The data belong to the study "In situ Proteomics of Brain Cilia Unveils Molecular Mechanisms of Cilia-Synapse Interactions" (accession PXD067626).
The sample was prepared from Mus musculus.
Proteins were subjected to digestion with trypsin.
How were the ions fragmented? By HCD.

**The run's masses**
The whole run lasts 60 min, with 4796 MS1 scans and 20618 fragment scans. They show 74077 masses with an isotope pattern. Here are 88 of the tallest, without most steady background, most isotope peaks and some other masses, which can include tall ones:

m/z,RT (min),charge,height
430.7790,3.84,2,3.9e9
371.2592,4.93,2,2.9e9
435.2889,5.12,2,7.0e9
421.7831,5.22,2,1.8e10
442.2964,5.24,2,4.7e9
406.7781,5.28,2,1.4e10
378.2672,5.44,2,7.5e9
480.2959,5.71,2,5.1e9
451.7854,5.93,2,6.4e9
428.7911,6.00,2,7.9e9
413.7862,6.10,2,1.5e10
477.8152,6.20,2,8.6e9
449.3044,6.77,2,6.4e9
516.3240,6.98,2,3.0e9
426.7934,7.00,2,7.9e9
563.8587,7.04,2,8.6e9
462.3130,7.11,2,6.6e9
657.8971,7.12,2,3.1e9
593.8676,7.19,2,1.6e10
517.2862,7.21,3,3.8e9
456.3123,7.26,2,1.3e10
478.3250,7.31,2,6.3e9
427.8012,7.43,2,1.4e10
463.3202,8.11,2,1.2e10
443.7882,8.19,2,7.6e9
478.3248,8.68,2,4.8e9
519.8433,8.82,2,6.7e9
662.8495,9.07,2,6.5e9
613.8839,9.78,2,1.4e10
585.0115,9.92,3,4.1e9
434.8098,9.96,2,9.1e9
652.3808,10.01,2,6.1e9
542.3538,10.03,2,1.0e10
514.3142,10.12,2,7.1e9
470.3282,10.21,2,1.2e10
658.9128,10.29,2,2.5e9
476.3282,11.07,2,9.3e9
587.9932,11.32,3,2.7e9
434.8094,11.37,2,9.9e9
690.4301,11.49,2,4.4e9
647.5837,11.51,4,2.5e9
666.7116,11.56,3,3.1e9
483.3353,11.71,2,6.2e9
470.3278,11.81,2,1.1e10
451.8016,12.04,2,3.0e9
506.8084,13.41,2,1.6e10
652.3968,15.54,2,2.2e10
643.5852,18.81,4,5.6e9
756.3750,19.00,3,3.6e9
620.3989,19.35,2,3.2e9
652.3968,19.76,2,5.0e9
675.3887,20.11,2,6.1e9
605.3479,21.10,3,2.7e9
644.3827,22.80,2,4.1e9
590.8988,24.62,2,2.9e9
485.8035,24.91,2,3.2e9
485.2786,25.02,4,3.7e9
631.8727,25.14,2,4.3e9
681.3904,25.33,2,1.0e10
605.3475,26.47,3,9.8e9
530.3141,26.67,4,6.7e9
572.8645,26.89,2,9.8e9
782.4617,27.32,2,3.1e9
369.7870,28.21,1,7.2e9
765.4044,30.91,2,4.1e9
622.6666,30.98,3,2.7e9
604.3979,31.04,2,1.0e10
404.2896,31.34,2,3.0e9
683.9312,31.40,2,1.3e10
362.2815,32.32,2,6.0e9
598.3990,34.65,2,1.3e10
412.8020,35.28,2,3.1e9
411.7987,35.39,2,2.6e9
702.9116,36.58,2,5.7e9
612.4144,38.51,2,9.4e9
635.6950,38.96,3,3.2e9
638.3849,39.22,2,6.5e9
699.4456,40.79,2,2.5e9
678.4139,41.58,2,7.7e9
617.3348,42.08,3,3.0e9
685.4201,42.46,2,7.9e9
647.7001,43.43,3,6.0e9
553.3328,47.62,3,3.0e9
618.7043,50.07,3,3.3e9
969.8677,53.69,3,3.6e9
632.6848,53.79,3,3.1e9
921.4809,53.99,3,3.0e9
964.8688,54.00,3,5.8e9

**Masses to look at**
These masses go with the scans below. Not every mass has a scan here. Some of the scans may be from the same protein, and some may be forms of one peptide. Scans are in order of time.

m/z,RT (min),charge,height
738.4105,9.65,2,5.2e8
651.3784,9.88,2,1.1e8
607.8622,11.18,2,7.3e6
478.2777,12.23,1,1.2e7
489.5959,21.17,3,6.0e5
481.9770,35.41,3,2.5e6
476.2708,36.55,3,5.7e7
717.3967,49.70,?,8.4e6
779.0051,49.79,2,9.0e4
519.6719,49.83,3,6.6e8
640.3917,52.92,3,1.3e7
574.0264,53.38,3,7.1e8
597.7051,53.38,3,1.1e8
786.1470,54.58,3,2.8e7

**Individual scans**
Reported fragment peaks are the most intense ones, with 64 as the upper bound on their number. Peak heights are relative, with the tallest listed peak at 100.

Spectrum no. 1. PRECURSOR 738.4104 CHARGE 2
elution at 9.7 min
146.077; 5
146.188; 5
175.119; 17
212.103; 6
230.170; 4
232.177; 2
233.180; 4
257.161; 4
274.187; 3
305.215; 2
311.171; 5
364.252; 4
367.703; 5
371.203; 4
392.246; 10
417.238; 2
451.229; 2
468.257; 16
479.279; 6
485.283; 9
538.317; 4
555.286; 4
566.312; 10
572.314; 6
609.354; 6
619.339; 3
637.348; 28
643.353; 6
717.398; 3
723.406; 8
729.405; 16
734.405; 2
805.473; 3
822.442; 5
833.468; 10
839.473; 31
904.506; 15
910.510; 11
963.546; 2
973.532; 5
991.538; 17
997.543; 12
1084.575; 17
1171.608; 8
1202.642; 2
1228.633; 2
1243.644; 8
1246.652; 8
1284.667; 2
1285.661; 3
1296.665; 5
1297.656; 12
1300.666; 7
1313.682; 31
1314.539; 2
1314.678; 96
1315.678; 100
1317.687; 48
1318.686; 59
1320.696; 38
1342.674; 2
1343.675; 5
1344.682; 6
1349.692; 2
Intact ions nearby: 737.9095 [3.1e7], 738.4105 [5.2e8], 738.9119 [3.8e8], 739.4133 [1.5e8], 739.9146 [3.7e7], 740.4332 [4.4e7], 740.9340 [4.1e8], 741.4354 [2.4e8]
Call: (tmtpro)-SSSAPVASPNVR
Chance of being right: 99%
Alternatives: none
Source protein: Pyruvate carboxylase, mitochondrial (Pc, Q05920)
Annotation:
- 839.47: y8
- 637.35: b4
- 1084.58: y11
- 175.12: y1
- 991.54: b8
- 468.26: y4-NH3
- 729.41: precursor-H2O²⁺
- 904.51: b7
- 997.54: y10
- 910.51: y9
- 833.47: b6
- 566.31: b3
- 392.25: b1
- 485.28: y4
- 609.35: a4
- 572.31: y5
- 643.35: y6
- 479.28: b2
- 973.53: b8-H2O
- 822.44: y8-NH3
- 311.17: int PNV
- 371.20: y3-NH3
- 538.32: a3
- 364.25: a1
- 257.16: y2-NH3
- 555.29: y5-NH3
- 619.34: b4-H2O
- 1285.66: b11-NH3+i
- 274.19: y2
- 805.47: a6
- 305.22: cleaved tag
- 734.41: b5
- 963.55: a8
- 1202.64: b10
- 1284.67: b11-NH3

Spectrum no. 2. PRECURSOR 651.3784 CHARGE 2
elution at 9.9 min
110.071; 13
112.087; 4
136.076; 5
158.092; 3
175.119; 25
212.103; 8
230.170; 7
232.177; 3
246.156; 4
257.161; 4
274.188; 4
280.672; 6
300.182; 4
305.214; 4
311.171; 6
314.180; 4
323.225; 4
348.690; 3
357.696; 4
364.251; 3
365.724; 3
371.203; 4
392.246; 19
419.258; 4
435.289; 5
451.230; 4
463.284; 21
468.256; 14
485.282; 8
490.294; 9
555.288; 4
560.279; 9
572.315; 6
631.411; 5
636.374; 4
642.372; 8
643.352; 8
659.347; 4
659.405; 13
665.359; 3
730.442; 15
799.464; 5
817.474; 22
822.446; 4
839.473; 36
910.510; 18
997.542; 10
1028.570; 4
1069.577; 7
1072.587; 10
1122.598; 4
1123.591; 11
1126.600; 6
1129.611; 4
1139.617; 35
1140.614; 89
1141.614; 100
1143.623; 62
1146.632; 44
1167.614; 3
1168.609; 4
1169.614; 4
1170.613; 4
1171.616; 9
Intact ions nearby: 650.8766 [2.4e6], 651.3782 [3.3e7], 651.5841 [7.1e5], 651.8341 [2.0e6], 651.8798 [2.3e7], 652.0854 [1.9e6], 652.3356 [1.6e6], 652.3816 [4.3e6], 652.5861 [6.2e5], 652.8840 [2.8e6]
Against scan 1, this peptide measures about 174.06 Da lighter. The peaks in common include that scan's b1, y1, y2, y4, y5, y6, y8 and y9. Moved by the same mass: scan 1's b4 to 463.28 (b2 here), b6 to 659.41 (b4 here), b7 to 730.44 (b5 here), b8 to 817.47 (b6 here), b10 to 1028.57 (b8 here).
Call: (tmtpro)-SAPVASPNVR
Chance of being right: 99%
Alternatives: none
Source protein: Pyruvate carboxylase, mitochondrial (Pc, Q05920)
Annotation:
- 839.47: y8
- 175.12: y1
- 817.47: b6
- 463.28: b2
- 392.25: b1
- 910.51: y9
- 730.44: b5
- 468.26: y4-NH3
- 659.41: b4
- 643.35: y6
- 642.37: precursor-H2O²⁺
- 485.28: y4
- 311.17: int PNV
- 572.32: y5
- 435.29: a2
- 799.46: b6-H2O
- 631.41: a4
- 371.20: y3-NH3
- 1028.57: b8
- 112.09: imm R-NH3
- 257.16: y2-NH3
- 274.19: y2
- 555.29: y5-NH3
- 822.45: y8-NH3
- 305.21: cleaved tag
- 364.25: a1
- 158.09: y1-NH3

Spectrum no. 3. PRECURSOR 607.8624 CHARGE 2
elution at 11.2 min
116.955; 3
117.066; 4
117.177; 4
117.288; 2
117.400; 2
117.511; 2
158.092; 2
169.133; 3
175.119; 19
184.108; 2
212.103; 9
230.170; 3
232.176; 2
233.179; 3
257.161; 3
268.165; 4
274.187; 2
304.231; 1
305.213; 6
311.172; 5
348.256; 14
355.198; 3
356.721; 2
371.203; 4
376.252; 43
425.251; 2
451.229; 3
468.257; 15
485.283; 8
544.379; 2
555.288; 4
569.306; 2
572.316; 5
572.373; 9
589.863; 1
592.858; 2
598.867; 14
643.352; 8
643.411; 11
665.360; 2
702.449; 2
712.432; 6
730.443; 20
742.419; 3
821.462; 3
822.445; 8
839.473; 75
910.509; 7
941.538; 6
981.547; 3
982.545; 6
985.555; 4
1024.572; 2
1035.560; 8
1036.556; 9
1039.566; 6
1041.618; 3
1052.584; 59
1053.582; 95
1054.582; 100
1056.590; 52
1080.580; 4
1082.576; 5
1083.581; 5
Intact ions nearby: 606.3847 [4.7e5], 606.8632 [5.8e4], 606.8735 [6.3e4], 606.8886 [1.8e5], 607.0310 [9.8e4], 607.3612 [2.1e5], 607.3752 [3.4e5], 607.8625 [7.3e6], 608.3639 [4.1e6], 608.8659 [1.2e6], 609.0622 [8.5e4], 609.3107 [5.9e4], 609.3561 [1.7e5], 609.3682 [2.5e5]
Compared with scan 2, the neutral mass is about 87.03 Da lighter. Shared peaks include that scan's y1, y2, y4, y5, y6 and y8. Shifted by that mass: scan 2's b2 to 376.25 (b1 here), b4 to 572.37 (b3 here), b5 to 643.41 (b4 here), b6 to 730.44 (b5 here), b8 to 941.54 (b7 here).
Call: (tmtpro)-APVASPNVR
Chance of being right: 99%
Alternatives: none
Source protein: Pyruvate carboxylase, mitochondrial (Pc, Q05920)
Annotation:
- 839.47: y8
- 376.25: b1
- 730.44: b5
- 175.12: y1
- 468.26: y4-NH3
- 348.26: a1
- 643.41: b4
- 572.37: b3
- 485.28: y4
- 643.35: y6
- 822.45: y8-NH3
- 712.43: b5-H2O
- 305.21: cleaved tag
- 941.54: b7
- 311.17: int PNV
- 572.32: y5
- 371.20: y3-NH3
- 268.17: int PVA
- 555.29: y5-NH3
- 257.16: y2-NH3
- 355.20: int PVAS
- 742.42: y7
- 821.46: y8-H2O
- 274.19: y2
- 158.09: y1-NH3
- 702.45: a5
- 544.38: a3

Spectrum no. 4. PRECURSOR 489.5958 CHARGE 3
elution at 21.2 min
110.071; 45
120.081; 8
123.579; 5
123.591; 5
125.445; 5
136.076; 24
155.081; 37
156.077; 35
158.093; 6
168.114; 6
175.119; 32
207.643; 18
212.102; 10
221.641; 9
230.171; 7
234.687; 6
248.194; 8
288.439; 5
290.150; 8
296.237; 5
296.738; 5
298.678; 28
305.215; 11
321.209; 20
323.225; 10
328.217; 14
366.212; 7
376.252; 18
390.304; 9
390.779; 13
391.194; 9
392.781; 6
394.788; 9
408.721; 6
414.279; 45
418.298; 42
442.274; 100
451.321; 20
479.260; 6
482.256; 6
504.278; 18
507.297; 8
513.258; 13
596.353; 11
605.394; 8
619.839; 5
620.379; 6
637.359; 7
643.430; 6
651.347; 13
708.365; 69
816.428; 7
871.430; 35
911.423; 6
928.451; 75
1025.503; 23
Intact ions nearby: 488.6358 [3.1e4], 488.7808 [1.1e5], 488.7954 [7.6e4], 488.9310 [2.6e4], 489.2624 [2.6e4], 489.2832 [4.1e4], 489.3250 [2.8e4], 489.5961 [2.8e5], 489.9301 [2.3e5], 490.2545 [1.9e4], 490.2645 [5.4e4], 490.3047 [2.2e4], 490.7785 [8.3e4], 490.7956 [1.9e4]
Call: (tmtpro)-HPGYGFLSER
Chance of being right: 99%
Alternatives: none
Source protein: Pyruvate carboxylase, mitochondrial (Pc, Q05920)
Annotation:
- 442.27: b1
- 928.45: y8
- 708.37: y6
- 414.28: a1
- 110.07: imm H
- 155.08: int PG
- 871.43: y7
- 175.12: y1
- 298.68: b3²⁺
- 136.08: imm Y
- 1025.50: y9
- 504.28: y4
- 651.35: y5
- 513.26: y9²⁺
- 305.22: cleaved tag
- 596.35: b3
- 391.19: y3
- 221.64: b1²⁺
- 120.08: imm F
- 816.43: b5
- 158.09: y1-NH3
- 408.72: b5²⁺
- 482.26: b6²⁺
- 911.42: y8-NH3

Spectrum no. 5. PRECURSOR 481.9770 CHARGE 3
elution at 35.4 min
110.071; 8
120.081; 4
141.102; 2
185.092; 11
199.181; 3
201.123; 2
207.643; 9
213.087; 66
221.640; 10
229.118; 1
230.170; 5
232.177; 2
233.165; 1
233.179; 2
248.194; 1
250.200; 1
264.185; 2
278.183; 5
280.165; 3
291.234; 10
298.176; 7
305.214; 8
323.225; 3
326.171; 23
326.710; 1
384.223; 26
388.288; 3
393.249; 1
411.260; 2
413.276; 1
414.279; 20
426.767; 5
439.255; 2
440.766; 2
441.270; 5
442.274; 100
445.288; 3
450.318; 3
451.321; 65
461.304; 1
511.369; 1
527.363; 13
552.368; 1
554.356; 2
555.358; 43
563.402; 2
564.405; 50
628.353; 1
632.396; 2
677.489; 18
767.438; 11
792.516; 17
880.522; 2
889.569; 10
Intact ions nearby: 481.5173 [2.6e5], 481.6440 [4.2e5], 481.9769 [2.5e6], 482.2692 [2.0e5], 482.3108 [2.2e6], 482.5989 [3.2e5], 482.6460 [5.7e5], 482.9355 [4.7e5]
Call: (tmtpro)-HIPDIIK(tmtpro)
Chance of being right: 99%
Alternatives: none
Source protein: Pyruvate carboxylase, mitochondrial (Pc, Q05920) (or a close relative)
Annotation:
- 442.27: b1
- 213.09: int PD
- 451.32: y1
- 564.41: y2
- 555.36: b2
- 384.22: b4²⁺
- 326.17: int IPD
- 414.28: a1
- 677.49: y3
- 792.52: y4
- 527.36: a2
- 185.09: int PD-CO
- 767.44: b4
- 221.64: b1²⁺
- 889.57: y5
- 110.07: imm H
- 305.21: cleaved tag
- 278.18: b2²⁺
- 445.29: y5²⁺
- 201.12: int DI-CO
- 440.77: b5²⁺
- 439.26: int IPDI
- 880.52: b5
- 326.71: b3²⁺
- 229.12: int DI

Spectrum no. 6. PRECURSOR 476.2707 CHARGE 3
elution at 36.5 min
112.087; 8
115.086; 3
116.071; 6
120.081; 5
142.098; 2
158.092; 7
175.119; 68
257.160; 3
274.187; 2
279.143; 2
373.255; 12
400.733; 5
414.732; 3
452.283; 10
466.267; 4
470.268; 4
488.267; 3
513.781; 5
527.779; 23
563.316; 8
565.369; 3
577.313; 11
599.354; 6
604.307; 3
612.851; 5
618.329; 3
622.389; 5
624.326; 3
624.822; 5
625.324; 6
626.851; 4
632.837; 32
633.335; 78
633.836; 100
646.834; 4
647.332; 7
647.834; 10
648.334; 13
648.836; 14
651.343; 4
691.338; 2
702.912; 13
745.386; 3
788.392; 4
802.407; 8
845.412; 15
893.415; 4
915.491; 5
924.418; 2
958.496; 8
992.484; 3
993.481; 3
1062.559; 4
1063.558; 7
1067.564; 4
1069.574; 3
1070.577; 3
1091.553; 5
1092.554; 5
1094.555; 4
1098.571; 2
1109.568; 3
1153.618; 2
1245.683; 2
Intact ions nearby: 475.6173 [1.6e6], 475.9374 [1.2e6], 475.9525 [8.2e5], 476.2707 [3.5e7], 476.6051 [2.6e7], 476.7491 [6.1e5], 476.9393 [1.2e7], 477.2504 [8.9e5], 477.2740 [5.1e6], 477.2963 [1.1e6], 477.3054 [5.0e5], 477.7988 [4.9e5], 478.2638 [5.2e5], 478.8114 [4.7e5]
Call: (tmtpro)-FIGPSPEVVR plus a sodium ion in place of a proton (+21.982 Da), site not determined
Chance of being right: 90%
Alternatives: none
Source protein: Pyruvate carboxylase, mitochondrial (Pc, Q05920)
Annotation:
- 175.12: y1
- 845.41: y8-NH3
- 373.26: y3
- 452.28: b1
- 112.09: imm R-NH3
- 958.50: y9-NH3
- 158.09: y1-NH3
- 622.39: b3
- 120.08: imm F
- 470.27: precursor-H2O³⁺
- 788.39: y7-NH3
- 604.31: y5-NH3
- 565.37: b2
- 257.16: y2-NH3
- 488.27: y9²⁺
- 691.34: y6-NH3
- 1153.62: b8
- 274.19: y2

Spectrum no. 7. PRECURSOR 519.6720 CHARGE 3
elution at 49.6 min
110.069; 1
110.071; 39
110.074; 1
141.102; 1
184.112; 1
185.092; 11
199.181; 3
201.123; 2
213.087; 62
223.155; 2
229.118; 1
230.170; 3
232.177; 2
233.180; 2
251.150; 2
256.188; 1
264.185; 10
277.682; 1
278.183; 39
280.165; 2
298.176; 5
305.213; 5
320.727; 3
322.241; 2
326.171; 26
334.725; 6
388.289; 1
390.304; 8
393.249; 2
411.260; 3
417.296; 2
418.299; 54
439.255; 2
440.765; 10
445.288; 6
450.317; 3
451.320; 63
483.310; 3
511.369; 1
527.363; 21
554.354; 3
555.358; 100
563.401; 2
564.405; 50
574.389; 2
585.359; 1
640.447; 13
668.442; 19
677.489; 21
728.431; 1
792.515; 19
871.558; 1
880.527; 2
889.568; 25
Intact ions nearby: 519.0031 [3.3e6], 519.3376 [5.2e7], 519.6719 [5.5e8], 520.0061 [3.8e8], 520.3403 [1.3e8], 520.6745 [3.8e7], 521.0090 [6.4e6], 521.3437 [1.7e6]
Relative to scan 5, this peptide measures about 113.09 Da heavier. Recurring here: scan 5's y1, y2, y3, y4, y5 and y5²⁺. Moved by the same mass, divided by the ion's charge: scan 5's b1 to 555.36 (b2 here), b1²⁺ to 278.18 (b2²⁺ here), b2 to 668.44 (b3 here), b2²⁺ to 334.73 (b3²⁺ here), b4 to 880.53 (b5 here).
Call: (tmtpro)-LHIPDIIK(tmtpro)
Chance of being right: 99%
Alternatives: none
Source protein: Pyruvate carboxylase, mitochondrial (Pc, Q05920)
Annotation:
- 555.36: b2
- 451.32: y1
- 213.09: int PD
- 418.30: b1
- 564.41: y2
- 110.07: imm H
- 278.18: b2²⁺
- 326.17: int IPD
- 889.57: y5
- 677.49: y3
- 527.36: a2
- 668.44: b3
- 792.52: y4
- 640.45: a3
- 185.09: int PD-CO
- 440.77: b5²⁺
- 390.30: a1
- 334.73: b3²⁺
- 445.29: y5²⁺
- 305.21: cleaved tag
- 439.26: int IPDI
- 251.15: int HI
- 223.16: int HI-CO
- 880.53: b5
- 201.12: int DI-CO
- 871.56: y5-H2O
- 229.12: int DI

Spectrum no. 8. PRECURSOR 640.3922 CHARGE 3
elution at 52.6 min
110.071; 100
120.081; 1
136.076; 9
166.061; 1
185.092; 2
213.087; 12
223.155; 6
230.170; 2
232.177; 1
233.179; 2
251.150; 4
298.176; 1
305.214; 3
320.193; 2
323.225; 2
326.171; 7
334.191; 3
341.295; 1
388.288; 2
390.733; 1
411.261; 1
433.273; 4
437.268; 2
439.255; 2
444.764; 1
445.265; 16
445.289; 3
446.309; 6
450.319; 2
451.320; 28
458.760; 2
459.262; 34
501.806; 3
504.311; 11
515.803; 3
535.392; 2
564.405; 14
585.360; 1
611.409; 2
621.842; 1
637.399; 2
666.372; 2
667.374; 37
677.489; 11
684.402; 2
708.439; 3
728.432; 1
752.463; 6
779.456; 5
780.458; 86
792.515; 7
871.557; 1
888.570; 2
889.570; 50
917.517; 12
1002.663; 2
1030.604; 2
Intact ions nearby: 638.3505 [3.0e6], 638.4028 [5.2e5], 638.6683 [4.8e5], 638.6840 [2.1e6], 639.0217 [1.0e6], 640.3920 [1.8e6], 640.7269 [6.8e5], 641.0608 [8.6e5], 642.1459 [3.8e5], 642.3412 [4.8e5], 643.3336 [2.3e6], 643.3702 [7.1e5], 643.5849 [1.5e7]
Compared with scan 7, this peptide measures about 362.16 Da heavier. Shared peaks include scan 7's y1, y2, y3, y4, y5 and y5²⁺. Shifted by that mass, divided by the ion's charge: scan 7's b1 to 780.46 (b4 here), b2 to 917.52 (b5 here), b2²⁺ to 459.26 (b5²⁺ here), b3 to 1030.60 (b6 here), b3²⁺ to 515.80 (b6²⁺ here).
Call: (tmtpro)-QAYLHIPDIIK(tmtpro)
Chance of being right: 99%
Alternatives: none
Source protein: Pyruvate carboxylase, mitochondrial (Pc, Q05920)
Annotation:
- 110.07: imm H
- 780.46: b4
- 889.57: y5
- 667.37: b3
- 459.26: b5²⁺
- 451.32: y1
- 564.41: y2
- 213.09: int PD
- 917.52: b5
- 504.31: b2
- 677.49: y3
- 136.08: imm Y
- 792.52: y4
- 326.17: int IPD
- 223.16: int LH-CO
- 752.46: a4
- 433.27: b1
- 251.15: int LH
- 515.80: b6²⁺
- 708.44: y9²⁺
- 445.29: y5²⁺
- 305.21: cleaved tag
- 1030.60: b6
- 185.09: int PD-CO
- 439.26: int IPDI
- 871.56: y5-H2O
- 621.84: b8²⁺

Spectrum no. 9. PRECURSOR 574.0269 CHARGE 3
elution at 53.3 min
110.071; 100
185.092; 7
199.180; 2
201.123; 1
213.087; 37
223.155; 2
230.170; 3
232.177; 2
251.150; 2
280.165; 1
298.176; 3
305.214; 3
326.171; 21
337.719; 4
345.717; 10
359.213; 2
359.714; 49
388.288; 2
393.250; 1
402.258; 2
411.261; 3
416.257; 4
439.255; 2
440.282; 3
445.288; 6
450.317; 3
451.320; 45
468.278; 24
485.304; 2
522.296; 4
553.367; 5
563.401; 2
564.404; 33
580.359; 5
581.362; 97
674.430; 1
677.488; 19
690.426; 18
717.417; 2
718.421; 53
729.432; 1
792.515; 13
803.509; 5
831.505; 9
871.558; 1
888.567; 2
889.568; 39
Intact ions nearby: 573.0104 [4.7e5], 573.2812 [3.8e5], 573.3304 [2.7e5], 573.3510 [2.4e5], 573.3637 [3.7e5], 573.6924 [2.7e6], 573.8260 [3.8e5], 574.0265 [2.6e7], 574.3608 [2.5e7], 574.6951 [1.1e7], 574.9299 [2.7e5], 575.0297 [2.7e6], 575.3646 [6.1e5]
Compared with scan 7, this peptide measures about 163.06 Da heavier. The peaks in common include that scan's y1, y2, y3, y4, y5 and y5²⁺. Moved by the same mass, divided by the ion's charge: that scan's b1 to 581.36 (b2 here), b2 to 718.42 (b3 here), b2²⁺ to 359.71 (b3²⁺ here), b3 to 831.51 (b4 here), b3²⁺ to 416.26 (b4²⁺ here).
Call: (tmtpro)-YLHIPDIIK(tmtpro)
Chance of being right: 99%
Alternatives: none
Source protein: Pyruvate carboxylase, mitochondrial (Pc, Q05920)
Annotation:
- 110.07: imm H
- 581.36: b2
- 718.42: b3
- 359.71: b3²⁺
- 451.32: y1
- 889.57: y5
- 213.09: int PD
- 564.40: y2
- 468.28: b1
- 326.17: int IPD
- 677.49: y3
- 690.43: a3
- 792.52: y4
- 831.51: b4
- 185.09: int PD-CO
- 445.29: y5²⁺
- 803.51: a4
- 553.37: a2
- 416.26: b4²⁺
- 522.30: b6²⁺
- 305.21: cleaved tag
- 440.28: a1
- 439.26: int IPDI
- 223.16: int LH-CO
- 251.15: int LH
- 871.56: y5-H2O

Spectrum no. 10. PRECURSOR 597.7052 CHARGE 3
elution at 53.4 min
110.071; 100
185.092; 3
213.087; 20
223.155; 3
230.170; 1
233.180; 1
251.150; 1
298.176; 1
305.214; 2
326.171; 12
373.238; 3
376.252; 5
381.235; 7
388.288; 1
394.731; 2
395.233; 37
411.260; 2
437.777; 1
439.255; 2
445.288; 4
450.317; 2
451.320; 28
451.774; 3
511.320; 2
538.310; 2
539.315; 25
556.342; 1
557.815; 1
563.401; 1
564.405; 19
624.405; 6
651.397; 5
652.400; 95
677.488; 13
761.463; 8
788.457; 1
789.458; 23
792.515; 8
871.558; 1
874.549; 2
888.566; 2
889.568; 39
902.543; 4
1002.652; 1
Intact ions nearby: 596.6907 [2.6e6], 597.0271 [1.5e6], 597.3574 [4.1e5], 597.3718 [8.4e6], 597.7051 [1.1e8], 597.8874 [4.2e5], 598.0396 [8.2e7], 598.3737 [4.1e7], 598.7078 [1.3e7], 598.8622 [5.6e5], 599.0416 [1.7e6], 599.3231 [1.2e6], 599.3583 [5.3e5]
Against scan 9, the neutral mass is about 71.03 Da heavier. The two peak together, so the shorter may have broken off the longer in the ion source. Shared peaks include scan 9's y1, y2, y3, y4, y5 and y5²⁺. Moved by the same mass, divided by the ion's charge: that scan's b1 to 539.32 (b2 here), b2 to 652.40 (b3 here), b3 to 789.46 (b4 here), b3²⁺ to 395.23 (b4²⁺ here), b4 to 902.54 (b5 here).
Call: (tmtpro)-AYLHIPDIIK(tmtpro)
Chance of being right: 99%
Alternatives: none
Source protein: Pyruvate carboxylase, mitochondrial (Pc, Q05920)
Annotation:
- 110.07: imm H
- 652.40: b3
- 889.57: y5
- 395.23: b4²⁺
- 451.32: y1
- 539.32: b2
- 789.46: b4
- 213.09: int PD
- 564.41: y2
- 677.49: y3
- 326.17: int IPD
- 761.46: a4
- 792.52: y4
- 624.41: a3
- 376.25: b1
- 445.29: y5²⁺
- 902.54: b5
- 451.77: b5²⁺
- 185.09: int PD-CO
- 223.16: int LH-CO
- 874.55: a5
- 305.21: cleaved tag
- 439.26: int IPDI
- 511.32: a2
- 557.82: b7²⁺
- 251.15: int LH
- 1002.65: y6
- 871.56: y5-H2O

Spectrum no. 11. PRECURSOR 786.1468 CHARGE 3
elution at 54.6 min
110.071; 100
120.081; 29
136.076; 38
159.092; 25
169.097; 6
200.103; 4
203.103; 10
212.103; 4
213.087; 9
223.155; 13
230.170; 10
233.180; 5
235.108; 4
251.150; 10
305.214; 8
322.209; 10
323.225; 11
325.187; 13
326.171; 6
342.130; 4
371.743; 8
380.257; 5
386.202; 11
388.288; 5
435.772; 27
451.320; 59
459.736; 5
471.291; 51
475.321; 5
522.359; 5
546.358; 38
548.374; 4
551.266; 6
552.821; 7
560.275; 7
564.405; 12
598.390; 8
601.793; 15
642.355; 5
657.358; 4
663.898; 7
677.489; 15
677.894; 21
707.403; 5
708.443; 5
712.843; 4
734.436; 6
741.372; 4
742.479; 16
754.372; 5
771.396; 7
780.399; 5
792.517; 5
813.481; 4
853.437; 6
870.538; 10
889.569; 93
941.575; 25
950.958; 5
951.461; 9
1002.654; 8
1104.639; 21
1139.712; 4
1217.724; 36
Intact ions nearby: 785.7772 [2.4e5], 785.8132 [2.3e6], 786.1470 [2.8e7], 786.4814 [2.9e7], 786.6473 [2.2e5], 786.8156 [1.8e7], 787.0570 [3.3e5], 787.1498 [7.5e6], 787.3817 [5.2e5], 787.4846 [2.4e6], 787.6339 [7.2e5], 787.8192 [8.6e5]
Against scan 8, the neutral mass is about 437.26 Da heavier. The peaks in common include scan 8's y1, y2, y3, y4 and y5. Moved by the same mass, divided by the ion's charge: that scan's b1 to 870.54 (b6 here), b2 to 941.58 (b7 here), b3 to 1104.64 (b8 here), b4 to 1217.72 (b9 here), b5²⁺ to 677.89 (b10²⁺ here).
Call: (tmtpro)-GLAPVQAYLHIPDIIK(tmtpro)
Chance of being right: 99%
Alternatives: none
Source protein: Pyruvate carboxylase, mitochondrial (Pc, Q05920)
Annotation:
- 110.07: imm H
- 889.57: y5
- 451.32: y1
- 546.36: b3
- 136.08: imm Y
- 1217.72: b9
- 941.58: b7
- 677.89: b10²⁺
- 1104.64: b8
- 742.48: b5
- 677.49: y3
- 223.16: int LH-CO
- 325.19: int PVQ
- 564.41: y2
- 251.15: int LH
- 870.54: b6
- 213.09: int PD
- 305.21: cleaved tag
- 1002.65: y6
- 734.44: b11²⁺
- 326.17: int IPD
- 169.10: int AP
- 475.32: b2
- 792.52: y4
- 235.11: int AY
- 200.10: int QA
- 1139.71: y7

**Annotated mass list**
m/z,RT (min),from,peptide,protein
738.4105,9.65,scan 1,(tmtpro)-SSSAPVASPNVR,Pc
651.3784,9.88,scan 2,(tmtpro)-SAPVASPNVR,Pc
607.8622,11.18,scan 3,(tmtpro)-APVASPNVR,Pc
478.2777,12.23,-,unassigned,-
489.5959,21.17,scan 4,(tmtpro)-HPGYGFLSER,Pc
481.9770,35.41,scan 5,(tmtpro)-HIPDIIK(tmtpro),Pc (or a close relative)
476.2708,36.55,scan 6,"(tmtpro)-FIGPSPEVVR and a sodium ion in place of a proton (+21.982 Da), position not fixed by the fragments",Pc
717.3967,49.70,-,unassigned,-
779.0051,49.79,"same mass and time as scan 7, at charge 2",(tmtpro)-LHIPDIIK(tmtpro),Pc
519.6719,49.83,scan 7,(tmtpro)-LHIPDIIK(tmtpro),Pc
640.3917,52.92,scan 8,(tmtpro)-QAYLHIPDIIK(tmtpro),Pc
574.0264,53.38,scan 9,(tmtpro)-YLHIPDIIK(tmtpro),Pc
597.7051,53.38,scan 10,(tmtpro)-AYLHIPDIIK(tmtpro),Pc
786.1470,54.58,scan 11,(tmtpro)-GLAPVQAYLHIPDIIK(tmtpro),Pc

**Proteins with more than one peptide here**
- Scans 1, 2, 3, 4, 5, 6, 7, 8, 9, 10 and 11: 11 peptides of Pyruvate carboxylase, mitochondrial (Pc, Q05920). These scans cover residues 19-30, 89-104, 115-124 and 138-147 of its 1178 residues. 1 of the peptides could also come from a close relative.